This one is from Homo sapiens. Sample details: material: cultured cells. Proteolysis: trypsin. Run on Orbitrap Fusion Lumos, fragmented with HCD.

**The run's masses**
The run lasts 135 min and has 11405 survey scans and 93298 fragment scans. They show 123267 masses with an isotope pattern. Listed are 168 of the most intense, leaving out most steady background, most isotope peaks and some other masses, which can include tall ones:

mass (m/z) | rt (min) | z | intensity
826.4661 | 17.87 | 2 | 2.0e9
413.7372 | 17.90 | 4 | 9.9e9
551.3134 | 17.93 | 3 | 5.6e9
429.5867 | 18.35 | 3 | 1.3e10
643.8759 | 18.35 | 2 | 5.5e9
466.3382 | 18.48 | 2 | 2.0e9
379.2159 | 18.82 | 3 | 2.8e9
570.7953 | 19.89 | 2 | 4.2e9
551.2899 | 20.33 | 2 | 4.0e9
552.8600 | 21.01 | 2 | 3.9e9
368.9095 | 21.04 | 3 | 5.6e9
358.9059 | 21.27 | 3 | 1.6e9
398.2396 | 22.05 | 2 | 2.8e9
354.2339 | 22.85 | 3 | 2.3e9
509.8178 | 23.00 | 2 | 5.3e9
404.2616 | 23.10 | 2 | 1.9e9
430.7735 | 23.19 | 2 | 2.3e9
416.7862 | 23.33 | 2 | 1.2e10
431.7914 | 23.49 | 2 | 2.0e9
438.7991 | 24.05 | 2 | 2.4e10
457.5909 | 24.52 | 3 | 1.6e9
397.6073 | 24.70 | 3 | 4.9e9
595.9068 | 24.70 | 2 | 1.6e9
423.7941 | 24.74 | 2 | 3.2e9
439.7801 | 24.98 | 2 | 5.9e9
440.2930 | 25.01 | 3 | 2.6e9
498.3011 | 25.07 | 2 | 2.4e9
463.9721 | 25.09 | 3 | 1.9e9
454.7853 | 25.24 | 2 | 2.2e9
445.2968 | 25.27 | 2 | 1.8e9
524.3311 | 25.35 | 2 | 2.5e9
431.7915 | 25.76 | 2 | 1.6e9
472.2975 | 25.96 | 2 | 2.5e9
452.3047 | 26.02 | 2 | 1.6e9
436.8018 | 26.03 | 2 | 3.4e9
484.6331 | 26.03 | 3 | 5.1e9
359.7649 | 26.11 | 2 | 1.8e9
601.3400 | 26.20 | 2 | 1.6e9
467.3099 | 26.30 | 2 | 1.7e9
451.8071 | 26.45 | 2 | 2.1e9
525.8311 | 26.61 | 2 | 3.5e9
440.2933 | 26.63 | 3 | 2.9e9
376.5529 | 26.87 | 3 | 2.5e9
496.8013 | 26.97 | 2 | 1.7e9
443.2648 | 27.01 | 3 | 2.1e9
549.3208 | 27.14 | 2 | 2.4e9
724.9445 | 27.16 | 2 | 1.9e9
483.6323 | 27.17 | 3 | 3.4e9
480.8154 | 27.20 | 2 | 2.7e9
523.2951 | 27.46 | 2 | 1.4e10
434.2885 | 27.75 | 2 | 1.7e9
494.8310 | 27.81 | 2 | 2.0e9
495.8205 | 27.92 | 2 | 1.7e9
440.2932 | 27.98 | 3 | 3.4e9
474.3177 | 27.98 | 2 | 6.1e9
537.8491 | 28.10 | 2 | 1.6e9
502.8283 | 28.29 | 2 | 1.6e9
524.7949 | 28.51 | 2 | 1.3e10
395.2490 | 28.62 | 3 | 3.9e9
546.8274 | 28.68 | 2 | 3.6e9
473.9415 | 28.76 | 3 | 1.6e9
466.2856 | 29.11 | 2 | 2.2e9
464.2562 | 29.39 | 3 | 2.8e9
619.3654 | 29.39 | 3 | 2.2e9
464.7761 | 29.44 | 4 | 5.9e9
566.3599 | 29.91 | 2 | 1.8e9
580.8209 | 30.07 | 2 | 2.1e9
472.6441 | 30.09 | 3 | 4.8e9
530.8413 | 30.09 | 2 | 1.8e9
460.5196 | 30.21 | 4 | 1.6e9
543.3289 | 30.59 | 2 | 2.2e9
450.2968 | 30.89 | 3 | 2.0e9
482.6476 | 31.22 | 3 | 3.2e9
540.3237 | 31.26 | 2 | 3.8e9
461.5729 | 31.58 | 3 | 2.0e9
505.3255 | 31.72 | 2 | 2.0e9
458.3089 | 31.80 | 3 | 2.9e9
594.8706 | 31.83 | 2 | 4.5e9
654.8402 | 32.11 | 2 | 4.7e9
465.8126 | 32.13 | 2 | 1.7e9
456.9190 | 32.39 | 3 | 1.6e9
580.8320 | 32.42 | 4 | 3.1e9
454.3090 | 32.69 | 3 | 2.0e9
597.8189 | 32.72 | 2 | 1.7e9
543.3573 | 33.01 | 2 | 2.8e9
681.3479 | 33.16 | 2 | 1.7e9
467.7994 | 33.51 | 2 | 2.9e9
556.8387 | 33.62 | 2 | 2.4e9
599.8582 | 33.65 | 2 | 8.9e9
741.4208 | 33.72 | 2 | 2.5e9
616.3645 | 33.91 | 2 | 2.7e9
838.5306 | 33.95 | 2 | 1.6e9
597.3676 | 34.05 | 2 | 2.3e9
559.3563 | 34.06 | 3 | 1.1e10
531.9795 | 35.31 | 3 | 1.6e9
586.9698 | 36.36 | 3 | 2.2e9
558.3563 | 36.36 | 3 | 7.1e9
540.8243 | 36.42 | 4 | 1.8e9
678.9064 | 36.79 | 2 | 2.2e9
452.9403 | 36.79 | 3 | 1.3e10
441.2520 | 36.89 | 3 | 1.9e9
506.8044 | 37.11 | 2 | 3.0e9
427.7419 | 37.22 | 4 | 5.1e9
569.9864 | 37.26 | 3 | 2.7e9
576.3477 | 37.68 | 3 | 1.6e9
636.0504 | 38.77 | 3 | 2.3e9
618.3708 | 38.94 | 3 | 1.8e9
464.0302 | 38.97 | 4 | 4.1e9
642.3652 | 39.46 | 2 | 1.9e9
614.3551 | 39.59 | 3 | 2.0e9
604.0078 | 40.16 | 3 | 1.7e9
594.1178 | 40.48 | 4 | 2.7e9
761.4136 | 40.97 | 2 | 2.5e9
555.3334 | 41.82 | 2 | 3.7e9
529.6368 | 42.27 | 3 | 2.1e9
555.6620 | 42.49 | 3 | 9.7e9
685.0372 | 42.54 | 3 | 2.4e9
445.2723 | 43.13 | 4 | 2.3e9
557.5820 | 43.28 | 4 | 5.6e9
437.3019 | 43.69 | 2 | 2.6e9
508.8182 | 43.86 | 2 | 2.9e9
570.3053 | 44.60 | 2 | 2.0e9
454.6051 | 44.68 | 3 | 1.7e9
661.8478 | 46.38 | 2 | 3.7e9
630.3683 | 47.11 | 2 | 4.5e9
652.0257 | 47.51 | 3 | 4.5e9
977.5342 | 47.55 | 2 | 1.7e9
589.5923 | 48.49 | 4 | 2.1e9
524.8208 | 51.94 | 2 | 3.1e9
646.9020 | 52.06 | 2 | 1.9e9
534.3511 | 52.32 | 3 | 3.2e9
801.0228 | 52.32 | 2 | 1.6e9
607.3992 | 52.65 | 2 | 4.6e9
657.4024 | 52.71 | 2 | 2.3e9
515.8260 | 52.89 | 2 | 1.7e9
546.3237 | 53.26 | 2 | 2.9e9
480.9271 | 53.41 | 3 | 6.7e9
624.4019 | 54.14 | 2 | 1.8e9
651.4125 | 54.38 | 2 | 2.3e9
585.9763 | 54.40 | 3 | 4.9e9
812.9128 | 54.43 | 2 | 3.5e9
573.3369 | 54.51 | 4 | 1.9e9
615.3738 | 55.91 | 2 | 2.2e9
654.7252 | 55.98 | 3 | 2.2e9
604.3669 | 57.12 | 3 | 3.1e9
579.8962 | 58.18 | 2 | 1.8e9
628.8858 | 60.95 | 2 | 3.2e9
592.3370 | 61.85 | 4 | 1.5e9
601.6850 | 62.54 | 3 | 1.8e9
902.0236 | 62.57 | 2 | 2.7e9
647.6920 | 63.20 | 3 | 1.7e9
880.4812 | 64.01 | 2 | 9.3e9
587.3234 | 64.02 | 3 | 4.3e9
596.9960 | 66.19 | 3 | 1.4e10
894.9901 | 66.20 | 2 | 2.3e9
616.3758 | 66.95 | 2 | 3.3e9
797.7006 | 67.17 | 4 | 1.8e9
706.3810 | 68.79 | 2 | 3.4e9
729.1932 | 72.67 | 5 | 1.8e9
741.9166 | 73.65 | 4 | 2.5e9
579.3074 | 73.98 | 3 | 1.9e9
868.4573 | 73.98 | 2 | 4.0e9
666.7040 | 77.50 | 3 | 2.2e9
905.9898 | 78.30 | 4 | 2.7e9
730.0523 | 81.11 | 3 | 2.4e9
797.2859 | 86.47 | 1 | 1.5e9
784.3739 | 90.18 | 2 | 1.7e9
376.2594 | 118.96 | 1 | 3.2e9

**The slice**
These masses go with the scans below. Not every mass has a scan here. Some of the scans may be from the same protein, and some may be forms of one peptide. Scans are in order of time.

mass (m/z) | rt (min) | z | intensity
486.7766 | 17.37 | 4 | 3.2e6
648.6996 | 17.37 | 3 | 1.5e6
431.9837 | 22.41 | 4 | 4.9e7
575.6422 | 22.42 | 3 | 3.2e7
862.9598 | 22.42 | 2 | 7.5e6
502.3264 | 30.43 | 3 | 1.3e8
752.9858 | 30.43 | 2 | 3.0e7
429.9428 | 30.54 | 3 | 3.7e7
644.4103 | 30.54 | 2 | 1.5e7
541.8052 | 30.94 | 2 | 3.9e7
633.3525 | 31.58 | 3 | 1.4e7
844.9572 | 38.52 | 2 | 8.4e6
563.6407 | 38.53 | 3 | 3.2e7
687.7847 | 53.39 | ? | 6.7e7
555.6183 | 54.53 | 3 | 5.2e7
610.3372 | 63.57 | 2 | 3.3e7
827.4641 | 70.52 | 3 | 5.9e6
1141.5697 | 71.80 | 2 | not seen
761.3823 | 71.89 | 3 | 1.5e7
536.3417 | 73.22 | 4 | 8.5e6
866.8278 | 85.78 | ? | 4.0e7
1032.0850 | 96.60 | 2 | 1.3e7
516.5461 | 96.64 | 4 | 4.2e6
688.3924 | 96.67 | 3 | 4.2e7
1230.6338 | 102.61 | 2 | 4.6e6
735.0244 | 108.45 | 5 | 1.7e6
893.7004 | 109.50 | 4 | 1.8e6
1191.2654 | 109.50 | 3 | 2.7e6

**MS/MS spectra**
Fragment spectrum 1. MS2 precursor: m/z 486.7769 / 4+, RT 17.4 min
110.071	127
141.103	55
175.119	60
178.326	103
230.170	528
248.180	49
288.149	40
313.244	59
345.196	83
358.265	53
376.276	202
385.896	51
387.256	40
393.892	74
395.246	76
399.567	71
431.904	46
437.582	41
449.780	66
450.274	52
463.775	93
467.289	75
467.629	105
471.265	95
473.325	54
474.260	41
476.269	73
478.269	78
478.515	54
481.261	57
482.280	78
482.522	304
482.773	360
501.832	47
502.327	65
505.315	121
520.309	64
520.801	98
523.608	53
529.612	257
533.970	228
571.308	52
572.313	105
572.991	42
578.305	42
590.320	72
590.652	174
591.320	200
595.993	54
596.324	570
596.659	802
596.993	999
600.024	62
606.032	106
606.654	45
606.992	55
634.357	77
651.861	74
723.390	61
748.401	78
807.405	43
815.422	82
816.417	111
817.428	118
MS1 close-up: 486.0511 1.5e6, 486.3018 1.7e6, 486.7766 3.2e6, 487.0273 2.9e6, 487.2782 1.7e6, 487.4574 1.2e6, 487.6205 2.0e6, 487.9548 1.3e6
Best hit: (tmt)-DSK(tmt)HNRNEEK(tmt), 99%
Source protein: Peptidyl-prolyl cis-trans isomerase G (PPIG, Q13427)
Matched peaks:
m/z 230.170: tag ion
m/z 482.773: precursor-NH3 4+ 13C
m/z 482.522: precursor-NH3 4+
m/z 533.970: y9 3+
m/z 376.276: y1
m/z 110.071: immonium H
m/z 505.315: y2
m/z 520.801: b5 2+
m/z 463.775: b4 2+
m/z 345.196: b1
m/z 748.401: y4
m/z 634.357: y3
m/z 395.246: b3 2+
m/z 399.567: b6 3+
m/z 523.608: b9 3+
m/z 358.265: y1-H2O
m/z 578.305: y7 2+
m/z 437.582: b7 3+

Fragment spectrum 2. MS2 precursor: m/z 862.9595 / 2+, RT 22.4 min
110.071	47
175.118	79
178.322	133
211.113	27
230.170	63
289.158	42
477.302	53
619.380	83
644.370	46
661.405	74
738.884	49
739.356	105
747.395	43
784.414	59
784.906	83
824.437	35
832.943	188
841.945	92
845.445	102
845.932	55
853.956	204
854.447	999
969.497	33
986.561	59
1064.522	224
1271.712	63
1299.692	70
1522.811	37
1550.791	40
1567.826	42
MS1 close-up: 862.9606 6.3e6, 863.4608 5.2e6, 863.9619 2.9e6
Best hit: (tmt)-AGFRPVEAGGQHGGR, 90%
Source protein: Protein CASC3 (CASC3, O15234)
Matched peaks:
m/z 854.447: precursor-NH3 2+
m/z 1064.522: y11
m/z 853.956: precursor-H2O 2+
m/z 739.356: y8
m/z 175.118: y1
m/z 661.405: b4
m/z 1299.692: b11
m/z 230.170: tag ion
m/z 986.561: b7
m/z 477.302: a3
m/z 738.884: b13-NH3 2+
m/z 110.071: immonium H
m/z 644.370: b4-NH3
m/z 747.395: b13 2+
m/z 289.158: y3
m/z 1550.791: b14
m/z 1522.811: a14

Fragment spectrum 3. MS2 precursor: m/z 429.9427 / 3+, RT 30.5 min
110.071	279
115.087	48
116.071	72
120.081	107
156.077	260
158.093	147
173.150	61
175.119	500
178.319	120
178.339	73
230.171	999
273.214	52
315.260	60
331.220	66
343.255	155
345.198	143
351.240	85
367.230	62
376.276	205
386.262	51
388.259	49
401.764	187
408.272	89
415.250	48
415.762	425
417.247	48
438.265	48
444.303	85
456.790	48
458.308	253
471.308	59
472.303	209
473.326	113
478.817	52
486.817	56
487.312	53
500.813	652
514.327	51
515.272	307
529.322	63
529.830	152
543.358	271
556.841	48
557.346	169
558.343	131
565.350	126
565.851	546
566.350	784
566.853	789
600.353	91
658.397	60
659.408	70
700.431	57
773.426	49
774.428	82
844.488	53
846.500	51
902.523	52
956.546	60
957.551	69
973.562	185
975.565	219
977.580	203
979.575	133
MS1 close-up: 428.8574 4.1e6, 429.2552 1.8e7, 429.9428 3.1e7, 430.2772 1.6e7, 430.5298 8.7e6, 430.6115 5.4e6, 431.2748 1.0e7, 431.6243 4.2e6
Best hit: (tmt)-GGK(tmt)ELGLR, 90%; or (tmt)-DLK(tmt)QGLR, 5%
Source protein: Serine protease HTRA1 (HTRA1, Q92743)
Matched peaks under the best match:
m/z 230.171: tag ion
m/z 500.813: b6 2+
m/z 175.119: y1
m/z 415.762: b4 2+
m/z 458.308: y4
m/z 472.303: b5 2+
m/z 158.093: y1-NH3
m/z 351.240: b3 2+

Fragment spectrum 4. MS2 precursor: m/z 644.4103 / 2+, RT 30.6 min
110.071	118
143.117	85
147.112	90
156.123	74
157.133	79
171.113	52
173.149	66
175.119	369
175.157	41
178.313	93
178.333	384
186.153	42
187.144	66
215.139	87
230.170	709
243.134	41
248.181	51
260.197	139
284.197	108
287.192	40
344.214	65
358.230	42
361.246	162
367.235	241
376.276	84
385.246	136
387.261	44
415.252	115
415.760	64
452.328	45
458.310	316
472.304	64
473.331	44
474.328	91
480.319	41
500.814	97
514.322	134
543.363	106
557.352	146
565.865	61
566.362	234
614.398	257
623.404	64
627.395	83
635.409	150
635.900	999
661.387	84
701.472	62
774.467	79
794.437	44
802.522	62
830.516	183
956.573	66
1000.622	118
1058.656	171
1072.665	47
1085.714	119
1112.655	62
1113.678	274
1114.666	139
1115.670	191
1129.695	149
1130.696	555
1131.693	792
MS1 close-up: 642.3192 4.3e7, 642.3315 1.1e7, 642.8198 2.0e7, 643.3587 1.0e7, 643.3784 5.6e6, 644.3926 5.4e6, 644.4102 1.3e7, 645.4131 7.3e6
Same neutral mass as scan 3, in a different charge state and at about the same time. Recurring here: scan 3's b4 2+, b5 2+, b6 2+, y1 and y4.
Best hit: (tmt)-GGK(tmt)ELGLR, 95%
Source protein: Serine protease HTRA1 (HTRA1, Q92743)
Matched peaks:
m/z 635.900: precursor-NH3 2+
m/z 230.170: tag ion
m/z 175.119: y1
m/z 458.310: y4
m/z 830.516: b4
m/z 635.409: precursor-H2O 2+
m/z 557.352: b7 2+
m/z 1000.622: b6
m/z 284.197: int(LGL)
m/z 500.814: b6 2+
m/z 344.214: b2
m/z 472.304: b5 2+
m/z 415.760: b4 2+
m/z 802.522: a4
m/z 701.472: b3
m/z 287.192: b1

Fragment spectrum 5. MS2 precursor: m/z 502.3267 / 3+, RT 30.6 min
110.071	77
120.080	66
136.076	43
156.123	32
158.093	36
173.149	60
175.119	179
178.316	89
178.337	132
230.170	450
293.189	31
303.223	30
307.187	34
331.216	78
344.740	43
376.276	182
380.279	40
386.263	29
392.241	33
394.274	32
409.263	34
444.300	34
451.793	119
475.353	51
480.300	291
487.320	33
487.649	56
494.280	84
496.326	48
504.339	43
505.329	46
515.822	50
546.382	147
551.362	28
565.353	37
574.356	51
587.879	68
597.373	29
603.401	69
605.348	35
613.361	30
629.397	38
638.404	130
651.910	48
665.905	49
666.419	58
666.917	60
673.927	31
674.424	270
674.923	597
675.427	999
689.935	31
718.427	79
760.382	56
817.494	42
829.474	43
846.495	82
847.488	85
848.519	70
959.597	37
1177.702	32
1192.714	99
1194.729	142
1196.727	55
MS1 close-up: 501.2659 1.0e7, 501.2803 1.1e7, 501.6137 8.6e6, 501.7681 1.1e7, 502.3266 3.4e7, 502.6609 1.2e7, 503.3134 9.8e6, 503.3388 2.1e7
Best hit: (tmt)-TK(tmt)VGDAVK(tmt), 99%
Source protein: Protein CASC3 (CASC3, O15234)
Matched peaks:
m/z 230.170: tag ion
m/z 480.300: b5 2+
m/z 376.276: y1
m/z 546.382: y3
m/z 718.427: y5
m/z 331.216: b1
m/z 587.879: y7 2+
m/z 475.353: y2
m/z 515.822: b6 2+
m/z 496.326: precursor-H2O 3+
m/z 344.740: b2 2+
m/z 817.494: y6
m/z 959.597: b5
m/z 565.353: b7 2+
m/z 394.274: b3 2+
m/z 303.223: a1

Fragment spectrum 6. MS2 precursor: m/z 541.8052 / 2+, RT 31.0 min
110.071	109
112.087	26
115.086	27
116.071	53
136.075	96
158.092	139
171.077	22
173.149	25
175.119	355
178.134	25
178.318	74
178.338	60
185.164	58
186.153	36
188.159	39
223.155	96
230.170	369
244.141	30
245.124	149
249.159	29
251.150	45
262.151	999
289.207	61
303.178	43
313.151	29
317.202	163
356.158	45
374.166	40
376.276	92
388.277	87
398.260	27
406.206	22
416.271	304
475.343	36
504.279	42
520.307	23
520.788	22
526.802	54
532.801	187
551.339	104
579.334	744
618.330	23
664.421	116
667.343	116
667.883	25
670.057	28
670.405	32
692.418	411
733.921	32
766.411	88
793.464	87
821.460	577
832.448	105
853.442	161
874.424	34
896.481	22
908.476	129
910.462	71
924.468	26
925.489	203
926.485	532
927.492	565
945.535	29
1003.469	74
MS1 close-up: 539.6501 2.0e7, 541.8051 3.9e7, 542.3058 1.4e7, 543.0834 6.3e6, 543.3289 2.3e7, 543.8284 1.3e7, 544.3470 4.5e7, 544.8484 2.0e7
Best hit: (tmt)-SVYIESR, 99%
Source protein: Kinesin-like protein KIF20A (KIF20A, O95235)
Matched peaks:
m/z 262.151: y2
m/z 579.334: b3
m/z 821.460: b5
m/z 692.418: b4
m/z 230.170: tag ion
m/z 175.119: y1
m/z 416.271: b2
m/z 532.801: precursor-H2O 2+
m/z 317.202: b1
m/z 245.124: y2-NH3
m/z 158.092: y1-NH3
m/z 667.343: y5
m/z 664.421: a4
m/z 551.339: a3
m/z 136.075: immonium Y
m/z 766.411: y6
m/z 388.277: a2
m/z 793.464: a5
m/z 289.207: a1
m/z 504.279: y4
m/z 374.166: y3-NH3
m/z 244.141: y2-H2O
m/z 398.260: b2-H2O
m/z 112.087: immonium R-NH3

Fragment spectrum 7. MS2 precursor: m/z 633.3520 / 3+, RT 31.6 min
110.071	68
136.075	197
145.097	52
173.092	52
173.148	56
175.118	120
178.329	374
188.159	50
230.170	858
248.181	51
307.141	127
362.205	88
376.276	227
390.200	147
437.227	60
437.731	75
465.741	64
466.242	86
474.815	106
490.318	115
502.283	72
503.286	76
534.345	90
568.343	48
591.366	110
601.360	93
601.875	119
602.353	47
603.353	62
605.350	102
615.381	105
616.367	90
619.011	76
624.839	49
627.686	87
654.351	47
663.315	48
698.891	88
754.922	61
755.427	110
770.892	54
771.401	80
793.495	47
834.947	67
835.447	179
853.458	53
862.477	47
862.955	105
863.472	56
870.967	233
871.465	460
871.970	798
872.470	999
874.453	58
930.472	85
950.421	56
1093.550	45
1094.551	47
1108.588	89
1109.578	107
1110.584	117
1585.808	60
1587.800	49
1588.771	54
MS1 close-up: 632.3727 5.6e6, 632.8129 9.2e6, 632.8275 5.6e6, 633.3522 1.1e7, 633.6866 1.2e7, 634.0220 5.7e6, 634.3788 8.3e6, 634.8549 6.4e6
Best hit: (tmt)-C(cam)LC(cam)TGEK(tmt)GTGK(tmt), 90%
Source protein: Peptidyl-prolyl cis-trans isomerase G (PPIG, Q13427)
Matched peaks:
m/z 230.170: tag ion
m/z 376.276: y1
m/z 390.200: b1
m/z 755.427: y10 2+ 13C
m/z 591.366: y4
m/z 474.815: y5 2+
m/z 534.345: y3
m/z 362.205: a1
m/z 503.286: b2
m/z 754.922: y10 2+
m/z 950.421: b6
m/z 663.315: b3
m/z 654.351: b7 2+

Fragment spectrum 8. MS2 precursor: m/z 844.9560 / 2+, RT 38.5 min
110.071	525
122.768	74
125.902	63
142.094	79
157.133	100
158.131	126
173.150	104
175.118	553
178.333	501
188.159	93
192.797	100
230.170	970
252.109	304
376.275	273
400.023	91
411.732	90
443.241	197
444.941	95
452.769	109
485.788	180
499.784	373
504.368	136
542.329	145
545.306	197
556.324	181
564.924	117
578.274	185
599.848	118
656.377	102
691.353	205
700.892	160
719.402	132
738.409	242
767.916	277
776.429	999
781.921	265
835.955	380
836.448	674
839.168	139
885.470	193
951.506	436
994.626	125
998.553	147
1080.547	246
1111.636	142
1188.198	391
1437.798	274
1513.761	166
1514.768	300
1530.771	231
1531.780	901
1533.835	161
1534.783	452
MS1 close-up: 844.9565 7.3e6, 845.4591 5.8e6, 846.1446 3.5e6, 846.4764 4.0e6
Best hit: HNK(tmt)EFLLSMANR, 99%
Source protein: Peptidyl-prolyl cis-trans isomerase G (PPIG, Q13427)
Matched peaks:
m/z 776.429: y11 2+
m/z 230.170: tag ion
m/z 836.448: precursor-NH3 2+
m/z 175.118: y1
m/z 110.071: immonium H
m/z 951.506: y8
m/z 835.955: precursor-H2O 2+
m/z 499.784: b6 2+
m/z 252.109: b2
m/z 767.916: y11-NH3 2+
m/z 1437.798: y10
m/z 1080.547: y9
m/z 738.409: b4
m/z 691.353: y6
m/z 885.470: b5
m/z 578.274: y5
m/z 556.324: b7 2+
m/z 1533.835: y11-H2O
m/z 700.892: b10 2+
m/z 998.553: b6
m/z 1111.636: b7
m/z 719.402: y10 2+
m/z 599.848: b8 2+

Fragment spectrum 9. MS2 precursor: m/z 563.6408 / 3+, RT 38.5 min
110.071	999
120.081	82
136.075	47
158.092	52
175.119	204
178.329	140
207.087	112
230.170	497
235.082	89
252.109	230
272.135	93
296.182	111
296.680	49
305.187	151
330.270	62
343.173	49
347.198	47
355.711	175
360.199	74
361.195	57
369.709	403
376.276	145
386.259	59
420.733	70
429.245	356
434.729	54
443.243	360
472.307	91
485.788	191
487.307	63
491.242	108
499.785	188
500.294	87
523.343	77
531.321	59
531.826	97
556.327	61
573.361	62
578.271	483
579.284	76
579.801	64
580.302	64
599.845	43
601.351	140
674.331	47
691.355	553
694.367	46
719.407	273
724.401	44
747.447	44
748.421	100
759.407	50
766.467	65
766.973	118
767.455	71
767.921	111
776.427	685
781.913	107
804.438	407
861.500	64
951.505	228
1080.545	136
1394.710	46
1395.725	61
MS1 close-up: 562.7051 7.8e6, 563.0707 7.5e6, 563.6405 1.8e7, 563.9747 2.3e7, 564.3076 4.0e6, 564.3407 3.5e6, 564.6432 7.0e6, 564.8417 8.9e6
Same neutral mass as scan 8, in a different charge state and at about the same time. Recurring here: scan 8's b8 2+, y1, y5, y6, y8, y9, y10 2+ and y11 2+.
Best hit: HNK(tmt)EFLLSMANR, 99%
Source protein: Peptidyl-prolyl cis-trans isomerase G (PPIG, Q13427)
Matched peaks:
m/z 110.071: immonium H
m/z 776.427: y11 2+
m/z 691.355: y6
m/z 230.170: tag ion
m/z 578.271: y5
m/z 804.438: y7
m/z 369.709: b4 2+
m/z 443.243: b5 2+
m/z 719.407: y10 2+
m/z 252.109: b2
m/z 951.505: y8
m/z 175.119: y1
m/z 499.785: b6 2+
m/z 305.187: b3 2+
m/z 601.351: int(NK(tmt)E)
m/z 1080.545: y9
m/z 767.921: y11-NH3 2+
m/z 296.182: b3-H2O 2+
m/z 491.242: y4
m/z 748.421: int(NK(tmt)EF)
m/z 272.135: y2-NH3
m/z 472.307: int(NK(tmt))
m/z 235.082: b2-NH3
m/z 120.081: immonium F
m/z 360.199: y3
m/z 487.307: int(K(tmt)E)
m/z 556.327: b7 2+
m/z 361.195: b4-NH3 2+
m/z 434.729: b5-NH3 2+
m/z 158.092: y1-NH3
m/z 343.173: y3-NH3
m/z 674.331: y6-NH3
m/z 599.845: b8 2+

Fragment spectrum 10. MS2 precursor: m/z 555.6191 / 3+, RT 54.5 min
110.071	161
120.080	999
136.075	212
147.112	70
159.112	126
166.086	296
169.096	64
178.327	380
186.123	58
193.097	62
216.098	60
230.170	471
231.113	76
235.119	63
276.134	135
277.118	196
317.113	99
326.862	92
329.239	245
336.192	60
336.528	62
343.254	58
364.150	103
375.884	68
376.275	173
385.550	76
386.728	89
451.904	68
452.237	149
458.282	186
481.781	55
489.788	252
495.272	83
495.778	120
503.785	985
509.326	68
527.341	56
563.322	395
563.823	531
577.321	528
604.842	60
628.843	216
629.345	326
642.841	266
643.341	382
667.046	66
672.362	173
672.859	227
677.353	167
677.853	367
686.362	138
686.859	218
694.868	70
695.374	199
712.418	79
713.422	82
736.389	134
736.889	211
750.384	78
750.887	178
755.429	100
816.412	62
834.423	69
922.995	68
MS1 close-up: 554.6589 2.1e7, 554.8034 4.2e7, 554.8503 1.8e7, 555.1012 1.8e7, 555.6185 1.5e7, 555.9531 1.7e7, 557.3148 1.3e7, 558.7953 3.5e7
Best hit: (tmt)-LDSARPHFMSQF, 99%
Source protein: Methionine aminopeptidase 1 (METAP1, P53582)
Matched peaks:
m/z 120.080: immonium F
m/z 503.785: b7 2+
m/z 577.321: b8 2+
m/z 230.170: tag ion
m/z 643.341: b9 2+ 13C
m/z 677.853: b10-NH3 2+
m/z 166.086: y1
m/z 642.841: b9 2+
m/z 686.859: b10 2+ 13C
m/z 277.118: y2-NH3
m/z 458.282: b2
m/z 677.353: b10-H2O 2+
m/z 110.071: immonium H
m/z 686.362: b10 2+
m/z 276.134: y2-H2O
m/z 364.150: y3-NH3
m/z 755.429: b5-NH3
m/z 386.728: b5 2+
m/z 495.272: b7-NH3 2+
m/z 750.384: b11 2+
m/z 235.119: int(PH)
m/z 216.098: int(SQ)
m/z 343.254: b1

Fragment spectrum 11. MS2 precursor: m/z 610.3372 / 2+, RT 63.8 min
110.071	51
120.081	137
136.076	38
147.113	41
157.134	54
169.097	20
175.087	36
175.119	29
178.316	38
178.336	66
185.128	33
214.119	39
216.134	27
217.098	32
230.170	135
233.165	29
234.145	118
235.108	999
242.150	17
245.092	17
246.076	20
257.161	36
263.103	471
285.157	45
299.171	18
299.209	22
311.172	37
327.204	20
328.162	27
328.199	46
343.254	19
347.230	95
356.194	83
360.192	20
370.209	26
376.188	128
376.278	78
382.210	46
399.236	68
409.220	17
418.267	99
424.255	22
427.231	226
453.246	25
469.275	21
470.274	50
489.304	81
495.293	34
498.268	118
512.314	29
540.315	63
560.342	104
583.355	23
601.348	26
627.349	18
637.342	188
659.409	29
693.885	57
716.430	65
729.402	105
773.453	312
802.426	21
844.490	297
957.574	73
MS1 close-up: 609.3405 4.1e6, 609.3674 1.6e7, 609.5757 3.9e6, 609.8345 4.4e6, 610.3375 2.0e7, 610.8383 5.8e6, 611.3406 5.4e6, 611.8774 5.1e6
Best hit: no peptide assigned

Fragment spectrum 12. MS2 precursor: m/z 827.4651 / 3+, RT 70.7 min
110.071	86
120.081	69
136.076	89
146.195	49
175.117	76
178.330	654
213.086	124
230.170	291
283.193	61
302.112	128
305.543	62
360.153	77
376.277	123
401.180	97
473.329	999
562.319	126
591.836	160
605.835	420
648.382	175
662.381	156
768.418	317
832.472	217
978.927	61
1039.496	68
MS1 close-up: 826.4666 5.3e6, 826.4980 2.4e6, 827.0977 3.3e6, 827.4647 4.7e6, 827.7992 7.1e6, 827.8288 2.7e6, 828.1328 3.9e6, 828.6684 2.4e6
Best hit: (tmt)-VK(tmt)YC(cam)NSLPDIPFDPK(tmt), 99%
Source protein: RNA polymerase II-associated factor 1 homolog (PAF1, Q8N7H5)
Matched peaks:
m/z 473.329: y2
m/z 605.835: b6 2+
m/z 768.418: b9 2+
m/z 230.170: tag ion
m/z 832.472: y5
m/z 662.381: b7 2+
m/z 562.319: b5 2+
m/z 213.086: int(PD)
m/z 376.277: y1
m/z 136.076: immonium Y
m/z 360.153: int(PFD)
m/z 120.081: immonium F

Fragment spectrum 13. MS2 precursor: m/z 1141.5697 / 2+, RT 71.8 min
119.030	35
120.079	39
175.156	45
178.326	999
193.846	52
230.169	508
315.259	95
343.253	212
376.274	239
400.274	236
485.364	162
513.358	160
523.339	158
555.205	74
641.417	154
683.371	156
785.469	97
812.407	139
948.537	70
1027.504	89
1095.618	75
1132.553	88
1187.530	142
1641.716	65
Best hit: (tmt)-LGIQGSYFC(cam)SQEC(cam)FK(tmt), 99%
Source protein: Methionine aminopeptidase 1 (METAP1, P53582)
Matched peaks:
m/z 230.169: tag ion
m/z 376.274: y1
m/z 400.274: b2
m/z 343.253: b1
m/z 485.364: a3
m/z 513.358: b3
m/z 523.339: y2
m/z 683.371: y3
m/z 641.417: b4
m/z 1187.530: y7
m/z 812.407: y4
m/z 785.469: b6
m/z 315.259: a1
m/z 1027.504: y6
m/z 1132.553: precursor-H2O 2+
m/z 948.537: b7
m/z 1641.716: y11
m/z 120.079: immonium F

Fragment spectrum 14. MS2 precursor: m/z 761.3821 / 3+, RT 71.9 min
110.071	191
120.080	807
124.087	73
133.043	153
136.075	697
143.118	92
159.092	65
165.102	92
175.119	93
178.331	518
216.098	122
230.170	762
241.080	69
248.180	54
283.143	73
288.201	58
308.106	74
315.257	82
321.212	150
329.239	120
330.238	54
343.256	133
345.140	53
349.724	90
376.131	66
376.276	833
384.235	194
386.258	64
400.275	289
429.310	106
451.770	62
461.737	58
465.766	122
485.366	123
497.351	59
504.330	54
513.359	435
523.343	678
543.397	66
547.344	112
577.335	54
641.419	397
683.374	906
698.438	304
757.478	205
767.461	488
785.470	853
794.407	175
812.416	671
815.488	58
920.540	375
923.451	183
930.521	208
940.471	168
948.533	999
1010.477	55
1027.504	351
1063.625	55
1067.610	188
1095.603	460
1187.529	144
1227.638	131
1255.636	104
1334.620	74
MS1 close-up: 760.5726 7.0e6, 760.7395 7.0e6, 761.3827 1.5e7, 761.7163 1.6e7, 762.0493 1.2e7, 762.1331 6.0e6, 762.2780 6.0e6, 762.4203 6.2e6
Same neutral mass as scan 13, at another charge and at about the same time. Recurring here: that scan's b6, b7, y1, y2, y3, y4, y6 and y7.
Best hit: (tmt)-LGIQGSYFC(cam)SQEC(cam)FK(tmt), 99%
Source protein: Methionine aminopeptidase 1 (METAP1, P53582)
Matched peaks:
m/z 948.533: b7
m/z 683.374: y3
m/z 785.470: b6
m/z 376.276: y1
m/z 120.080: immonium F
m/z 230.170: tag ion
m/z 136.075: immonium Y
m/z 523.343: y2
m/z 812.416: y4
m/z 767.461: b6-H2O
m/z 1095.603: b8
m/z 513.359: b3
m/z 641.419: b4
m/z 920.540: a7
m/z 1027.504: y6
m/z 698.438: b5
m/z 400.275: b2
m/z 930.521: b7-H2O
m/z 757.478: a6
m/z 1067.610: a8
m/z 923.451: y5-NH3
m/z 794.407: y4-H2O
m/z 940.471: y5
m/z 133.043: immonium C(cam)
m/z 1187.529: y7
m/z 343.256: b1
m/z 1227.638: a9
m/z 485.366: a3
m/z 216.098: int(SQ)
m/z 1255.636: b9
m/z 315.257: a1
m/z 308.106: int(FC(cam))
m/z 376.131: int(C(cam)SQ)
m/z 461.737: y5-H2O 2+
m/z 1010.477: y6-NH3
m/z 345.140: int(SQE)

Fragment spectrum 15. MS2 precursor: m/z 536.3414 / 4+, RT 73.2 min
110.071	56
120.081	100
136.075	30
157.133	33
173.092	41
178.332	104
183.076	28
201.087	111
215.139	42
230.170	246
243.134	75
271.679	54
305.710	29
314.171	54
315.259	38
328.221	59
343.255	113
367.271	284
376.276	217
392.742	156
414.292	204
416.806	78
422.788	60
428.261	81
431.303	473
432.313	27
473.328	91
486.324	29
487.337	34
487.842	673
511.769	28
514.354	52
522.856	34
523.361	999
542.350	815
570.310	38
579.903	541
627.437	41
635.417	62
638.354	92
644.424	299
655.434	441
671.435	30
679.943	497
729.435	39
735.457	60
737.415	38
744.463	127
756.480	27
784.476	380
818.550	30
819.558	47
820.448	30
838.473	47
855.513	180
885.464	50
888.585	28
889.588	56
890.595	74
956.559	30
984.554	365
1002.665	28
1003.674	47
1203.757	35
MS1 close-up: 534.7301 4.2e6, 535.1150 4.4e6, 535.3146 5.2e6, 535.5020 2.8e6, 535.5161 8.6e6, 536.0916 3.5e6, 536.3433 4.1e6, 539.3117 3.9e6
Best hit: (tmt)-IAQLEAELALQK(tmt)K(tmt), 99%
Source protein: Pre-mRNA-splicing regulator WTAP (WTAP, Q15007)
Matched peaks:
m/z 523.361: y5 2+
m/z 542.350: b3
m/z 487.842: y4 2+
m/z 579.903: y6 2+
m/z 679.943: y8 2+
m/z 431.303: y3 2+
m/z 655.434: b4
m/z 784.476: b5
m/z 984.554: b7
m/z 644.424: y7 2+
m/z 367.271: y2 2+
m/z 230.170: tag ion
m/z 376.276: y1
m/z 414.292: b2
m/z 855.513: b6
m/z 744.463: y9 2+
m/z 343.255: b1
m/z 201.087: int(EA)
m/z 243.134: int(LE)
m/z 635.417: y7-H2O 2+
m/z 735.457: y9-H2O 2+
m/z 422.788: y3-NH3 2+
m/z 314.171: int(LEA)
m/z 514.354: a3
m/z 215.139: int(LE-CO)
m/z 173.092: int(EA-CO)
m/z 627.437: a4
m/z 315.259: a1
m/z 956.559: a7
m/z 671.435: y8-NH3 2+
m/z 486.324: int(QK(tmt))
m/z 183.076: int(EA-H2O)
m/z 756.480: a5

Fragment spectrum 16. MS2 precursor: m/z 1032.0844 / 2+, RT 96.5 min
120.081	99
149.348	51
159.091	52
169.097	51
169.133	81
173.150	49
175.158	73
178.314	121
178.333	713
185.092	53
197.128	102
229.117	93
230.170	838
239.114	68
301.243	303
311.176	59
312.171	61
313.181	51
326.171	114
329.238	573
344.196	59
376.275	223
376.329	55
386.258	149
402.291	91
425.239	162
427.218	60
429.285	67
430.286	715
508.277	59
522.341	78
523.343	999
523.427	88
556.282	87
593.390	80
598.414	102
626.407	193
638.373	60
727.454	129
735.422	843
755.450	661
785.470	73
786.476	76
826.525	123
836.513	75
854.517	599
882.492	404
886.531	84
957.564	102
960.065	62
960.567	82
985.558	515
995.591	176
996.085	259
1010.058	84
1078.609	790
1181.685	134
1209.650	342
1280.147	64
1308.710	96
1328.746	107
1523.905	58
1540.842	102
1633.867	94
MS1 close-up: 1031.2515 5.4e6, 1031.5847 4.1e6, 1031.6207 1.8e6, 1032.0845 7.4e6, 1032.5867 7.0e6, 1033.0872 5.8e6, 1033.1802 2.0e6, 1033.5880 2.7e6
Best hit: (tmt)-VTPVEVMPVFPDFK(tmt), 99%
Source protein: RNA polymerase II-associated factor 1 homolog (PAF1, Q8N7H5)
Matched peaks:
m/z 523.343: y2
m/z 735.422: y4
m/z 230.170: tag ion
m/z 1078.609: y7
m/z 430.286: b2
m/z 755.450: b5
m/z 854.517: b6
m/z 329.238: b1
m/z 985.558: b7
m/z 882.492: y5
m/z 1209.650: y8
m/z 301.243: a1
m/z 376.275: y1
m/z 626.407: b4
m/z 425.239: int(PVEV)
m/z 1181.685: b9
m/z 727.454: a5
m/z 826.525: a6
m/z 326.171: int(PVE)
m/z 1328.746: b10
m/z 957.564: a7
m/z 197.128: int(PV)
m/z 598.414: a4
m/z 120.081: immonium F
m/z 1308.710: y9
m/z 229.117: int(VE)
m/z 402.291: a2
m/z 556.282: int(PVEVM)
m/z 169.133: int(PV-CO)
m/z 836.513: b6-H2O
m/z 638.373: y3
m/z 427.218: int(TPVE)
m/z 344.196: int(PVF)

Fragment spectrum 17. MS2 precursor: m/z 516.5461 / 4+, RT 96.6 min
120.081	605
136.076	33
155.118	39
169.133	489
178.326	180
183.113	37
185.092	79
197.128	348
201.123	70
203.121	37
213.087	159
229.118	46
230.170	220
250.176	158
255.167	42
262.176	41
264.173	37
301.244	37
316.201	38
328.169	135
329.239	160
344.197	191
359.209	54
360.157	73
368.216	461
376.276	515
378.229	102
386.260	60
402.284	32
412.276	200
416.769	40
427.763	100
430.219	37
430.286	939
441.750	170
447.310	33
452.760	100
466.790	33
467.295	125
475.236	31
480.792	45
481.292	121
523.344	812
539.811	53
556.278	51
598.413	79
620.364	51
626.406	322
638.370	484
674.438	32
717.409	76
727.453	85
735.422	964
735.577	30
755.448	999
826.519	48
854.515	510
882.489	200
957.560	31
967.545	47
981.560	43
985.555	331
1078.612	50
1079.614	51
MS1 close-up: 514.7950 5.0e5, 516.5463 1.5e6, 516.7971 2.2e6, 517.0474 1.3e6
Same neutral mass as scan 16, at another charge and at about the same time. The peaks in common include that scan's b6, b7, y1, y2, y3, y4, y5 and y7.
Best hit: (tmt)-VTPVEVMPVFPDFK(tmt), 99%
Source protein: RNA polymerase II-associated factor 1 homolog (PAF1, Q8N7H5)
Matched peaks:
m/z 755.448: b5
m/z 735.422: y4
m/z 430.286: b2
m/z 523.344: y2
m/z 120.081: immonium F
m/z 376.276: y1
m/z 854.515: b6
m/z 169.133: int(PV-CO)
m/z 638.370: y3
m/z 368.216: y4 2+
m/z 197.128: int(PV)
m/z 985.555: b7
m/z 626.406: b4
m/z 230.170: tag ion
m/z 882.489: y5
m/z 412.276: b2-H2O
m/z 344.197: int(PVF)
m/z 441.750: y5 2+
m/z 329.239: b1
m/z 213.087: int(PD)
m/z 328.169: int(VMP)
m/z 727.453: a5
m/z 185.092: int(PD-CO)
m/z 598.413: a4
m/z 717.409: y4-H2O
m/z 360.157: int(EVM)
m/z 201.123: int(VE-CO)
m/z 359.209: y4-H2O 2+
m/z 539.811: y7 2+
m/z 556.278: int(PVEVM)
m/z 620.364: y3-H2O
m/z 1079.614: y7 13C
m/z 1078.612: y7
m/z 826.519: a6
m/z 967.545: b7-H2O
m/z 229.118: int(VE)
m/z 981.560: y6
m/z 262.176: y2 2+
m/z 301.244: a1
m/z 957.560: a7
m/z 475.236: int(MPVF)

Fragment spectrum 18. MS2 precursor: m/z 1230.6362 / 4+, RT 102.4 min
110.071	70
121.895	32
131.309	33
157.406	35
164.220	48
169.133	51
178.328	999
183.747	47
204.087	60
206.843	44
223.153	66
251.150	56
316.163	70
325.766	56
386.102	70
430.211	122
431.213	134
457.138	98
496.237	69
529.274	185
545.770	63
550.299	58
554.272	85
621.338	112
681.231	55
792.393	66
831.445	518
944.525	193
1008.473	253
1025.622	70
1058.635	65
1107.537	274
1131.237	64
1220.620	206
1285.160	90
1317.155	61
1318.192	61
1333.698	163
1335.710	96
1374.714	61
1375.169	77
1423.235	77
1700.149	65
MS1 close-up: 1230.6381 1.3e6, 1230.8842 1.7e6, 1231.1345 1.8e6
Best hit: no peptide assigned

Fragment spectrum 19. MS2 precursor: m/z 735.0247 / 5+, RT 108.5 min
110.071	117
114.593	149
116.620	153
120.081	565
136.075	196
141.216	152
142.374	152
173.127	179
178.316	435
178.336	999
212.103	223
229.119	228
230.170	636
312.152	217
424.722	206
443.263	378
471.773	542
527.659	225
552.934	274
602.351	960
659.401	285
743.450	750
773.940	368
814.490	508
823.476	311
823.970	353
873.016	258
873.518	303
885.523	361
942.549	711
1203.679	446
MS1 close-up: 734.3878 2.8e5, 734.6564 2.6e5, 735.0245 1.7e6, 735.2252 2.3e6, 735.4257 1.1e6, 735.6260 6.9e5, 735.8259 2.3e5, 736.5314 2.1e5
Best hit: no peptide assigned

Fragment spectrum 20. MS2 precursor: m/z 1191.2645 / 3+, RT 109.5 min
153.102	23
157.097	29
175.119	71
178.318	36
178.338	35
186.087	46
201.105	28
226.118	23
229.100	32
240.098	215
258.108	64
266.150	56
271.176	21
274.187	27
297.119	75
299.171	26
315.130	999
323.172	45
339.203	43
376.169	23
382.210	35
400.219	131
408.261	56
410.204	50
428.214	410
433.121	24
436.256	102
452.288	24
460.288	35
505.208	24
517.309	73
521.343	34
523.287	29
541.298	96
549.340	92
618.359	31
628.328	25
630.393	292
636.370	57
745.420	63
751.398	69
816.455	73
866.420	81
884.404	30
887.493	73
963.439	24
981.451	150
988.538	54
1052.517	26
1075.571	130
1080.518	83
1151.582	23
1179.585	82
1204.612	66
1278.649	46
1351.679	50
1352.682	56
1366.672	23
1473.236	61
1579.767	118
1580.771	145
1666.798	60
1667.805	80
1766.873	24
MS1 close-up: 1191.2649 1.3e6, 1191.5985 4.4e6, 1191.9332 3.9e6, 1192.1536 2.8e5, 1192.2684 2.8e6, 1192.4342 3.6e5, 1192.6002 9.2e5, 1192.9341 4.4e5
Best hit: (ac)-SQGILSPPAGLLSDDDVVVSPMFESTAADLGSVVR, 99%
Source protein: Kinesin-like protein KIF20A (KIF20A, O95235)
Matched peaks:
m/z 315.130: b3
m/z 428.214: b4
m/z 630.393: y6
m/z 240.098: b2-H2O
m/z 1580.771: y15 13C
m/z 400.219: y8-NH3 2+
m/z 1075.571: y11
m/z 1579.767: y15
m/z 436.256: int(PPAGL)
m/z 541.298: b5
m/z 549.340: int(PPAGLL)
m/z 1667.805: y16 13C
m/z 297.119: b3-H2O
m/z 887.493: y9
m/z 816.455: y8
m/z 517.309: y5
m/z 175.119: y1
m/z 1204.612: y12
m/z 258.108: b2
m/z 745.420: y7
m/z 1666.798: y16
m/z 1352.682: y13 13C
m/z 266.150: int(PPA)
m/z 988.538: y10
m/z 1351.679: y13
m/z 410.204: b4-H2O
m/z 186.087: int(QG)
m/z 323.172: int(PPAG)
m/z 339.203: int(PAGL)
m/z 460.288: y4
m/z 229.100: int(PM)
m/z 523.287: b5-H2O
m/z 201.105: int(PM-CO)
m/z 274.187: y2
m/z 299.171: int(QGI)
m/z 628.328: b6
m/z 433.121: int(SDDD)
m/z 452.288: int(PAGLL)
m/z 505.208: int(PMFE)
m/z 226.118: int(PAG)
m/z 376.169: int(PMF)
m/z 1366.672: y27-H2O 2+

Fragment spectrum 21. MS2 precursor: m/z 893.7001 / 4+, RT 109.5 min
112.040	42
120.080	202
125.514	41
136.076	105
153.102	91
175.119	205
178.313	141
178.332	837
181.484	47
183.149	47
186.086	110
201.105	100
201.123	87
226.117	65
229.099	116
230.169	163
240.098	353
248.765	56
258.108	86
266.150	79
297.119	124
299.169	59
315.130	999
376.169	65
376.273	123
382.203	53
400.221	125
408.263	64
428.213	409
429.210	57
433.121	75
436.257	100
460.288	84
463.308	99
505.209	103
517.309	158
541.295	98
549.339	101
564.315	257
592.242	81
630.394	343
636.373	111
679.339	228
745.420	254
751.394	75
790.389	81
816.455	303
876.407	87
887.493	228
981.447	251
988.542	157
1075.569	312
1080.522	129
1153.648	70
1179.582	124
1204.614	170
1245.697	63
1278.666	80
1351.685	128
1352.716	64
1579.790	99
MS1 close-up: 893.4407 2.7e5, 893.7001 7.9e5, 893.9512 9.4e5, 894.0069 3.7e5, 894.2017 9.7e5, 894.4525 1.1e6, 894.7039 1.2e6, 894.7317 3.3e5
The same neutral mass as scan 20, at another charge and at about the same time. Recurring here: that scan's y7, y8, y9, y10, y11, y12, y13 and y15.
Best hit: (ac)-SQGILSPPAGLLSDDDVVVSPMFESTAADLGSVVR, 90%
Source protein: Kinesin-like protein KIF20A (KIF20A, O95235)
Matched peaks:
m/z 315.130: b3
m/z 428.213: b4
m/z 240.098: b2-H2O
m/z 630.394: y6
m/z 1075.569: y11
m/z 816.455: y8
m/z 745.420: y7
m/z 887.493: y9
m/z 175.119: y1
m/z 120.080: immonium F
m/z 1204.614: y12
m/z 517.309: y5
m/z 988.542: y10
m/z 1351.685: y13
m/z 400.221: y8-NH3 2+
m/z 297.119: b3-H2O
m/z 229.099: int(PM)
m/z 186.086: int(QG)
m/z 505.209: int(PMFE)
m/z 549.339: int(PPAGLL)
m/z 201.105: int(PM-CO)
m/z 436.257: int(PPAGL)
m/z 1579.790: y15
m/z 541.295: b5
m/z 201.123: int(LS)
m/z 258.108: b2
m/z 460.288: y4
m/z 592.242: int(PMFES)
m/z 790.389: y15 2+
m/z 266.150: int(PPA)
m/z 433.121: int(SDDD)
m/z 376.169: int(PMF)
m/z 226.117: int(PAG)
m/z 299.169: int(QGI)

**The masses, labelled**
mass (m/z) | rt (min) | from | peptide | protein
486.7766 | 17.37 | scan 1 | (tmt)-DSK(tmt)HNRNEEK(tmt) | PPIG
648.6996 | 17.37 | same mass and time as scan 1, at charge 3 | (tmt)-DSK(tmt)HNRNEEK(tmt) | PPIG
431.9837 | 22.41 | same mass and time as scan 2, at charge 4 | (tmt)-AGFRPVEAGGQHGGR | CASC3
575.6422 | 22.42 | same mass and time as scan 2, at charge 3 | (tmt)-AGFRPVEAGGQHGGR | CASC3
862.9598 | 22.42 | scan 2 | (tmt)-AGFRPVEAGGQHGGR | CASC3
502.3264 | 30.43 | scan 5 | (tmt)-TK(tmt)VGDAVK(tmt) | CASC3
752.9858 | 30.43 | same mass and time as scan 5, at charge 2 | (tmt)-TK(tmt)VGDAVK(tmt) | CASC3
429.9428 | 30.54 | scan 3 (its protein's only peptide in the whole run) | (tmt)-GGK(tmt)ELGLR | HTRA1 (rests on one peptide)
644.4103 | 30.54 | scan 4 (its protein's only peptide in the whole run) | (tmt)-GGK(tmt)ELGLR | HTRA1 (rests on one peptide)
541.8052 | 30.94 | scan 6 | (tmt)-SVYIESR | KIF20A
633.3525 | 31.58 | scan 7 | (tmt)-C(cam)LC(cam)TGEK(tmt)GTGK(tmt) | PPIG
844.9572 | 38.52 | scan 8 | HNK(tmt)EFLLSMANR | PPIG
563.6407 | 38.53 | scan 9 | HNK(tmt)EFLLSMANR | PPIG
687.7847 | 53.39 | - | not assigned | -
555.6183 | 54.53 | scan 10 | (tmt)-LDSARPHFMSQF | METAP1
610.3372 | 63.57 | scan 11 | not assigned | -
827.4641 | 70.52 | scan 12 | (tmt)-VK(tmt)YC(cam)NSLPDIPFDPK(tmt) | PAF1
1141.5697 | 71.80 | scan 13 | (tmt)-LGIQGSYFC(cam)SQEC(cam)FK(tmt) | METAP1
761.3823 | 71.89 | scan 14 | (tmt)-LGIQGSYFC(cam)SQEC(cam)FK(tmt) | METAP1
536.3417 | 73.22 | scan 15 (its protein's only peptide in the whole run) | (tmt)-IAQLEAELALQK(tmt)K(tmt) | WTAP (rests on one peptide)
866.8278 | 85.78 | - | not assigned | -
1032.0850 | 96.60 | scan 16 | (tmt)-VTPVEVMPVFPDFK(tmt) | PAF1
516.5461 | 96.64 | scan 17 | (tmt)-VTPVEVMPVFPDFK(tmt) | PAF1
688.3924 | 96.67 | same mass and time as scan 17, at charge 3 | (tmt)-VTPVEVMPVFPDFK(tmt) | PAF1
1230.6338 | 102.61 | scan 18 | not assigned | -
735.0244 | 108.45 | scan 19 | not assigned | -
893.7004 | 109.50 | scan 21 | (ac)-SQGILSPPAGLLSDDDVVVSPMFESTAADLGSVVR | KIF20A
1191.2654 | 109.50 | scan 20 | (ac)-SQGILSPPAGLLSDDDVVVSPMFESTAADLGSVVR | KIF20A

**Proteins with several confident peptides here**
- Scans 1, 7, 8 and 9: 3 peptides of Peptidyl-prolyl cis-trans isomerase G (PPIG, Q13427). These scans cover residues 42-52, 104-115 and 474-483 of its 754 residues.
- Scans 2 and 5: 2 peptides of Protein CASC3 (CASC3, O15234). These scans cover residues 324-338 and 412-419 of its 703 residues.
- Scans 6, 20 and 21: 2 peptides of Kinesin-like protein KIF20A (KIF20A, O95235). These scans cover residues 2-36 and 244-250 of its 890 residues.
- Scans 10, 13 and 14: 2 peptides of Methionine aminopeptidase 1 (METAP1, P53582). These scans cover residues 28-42 and 375-386 of its 386 residues.
- Scans 12, 16 and 17: 2 peptides of RNA polymerase II-associated factor 1 homolog (PAF1, Q8N7H5). These scans cover residues 33-47 and 199-212 of its 531 residues.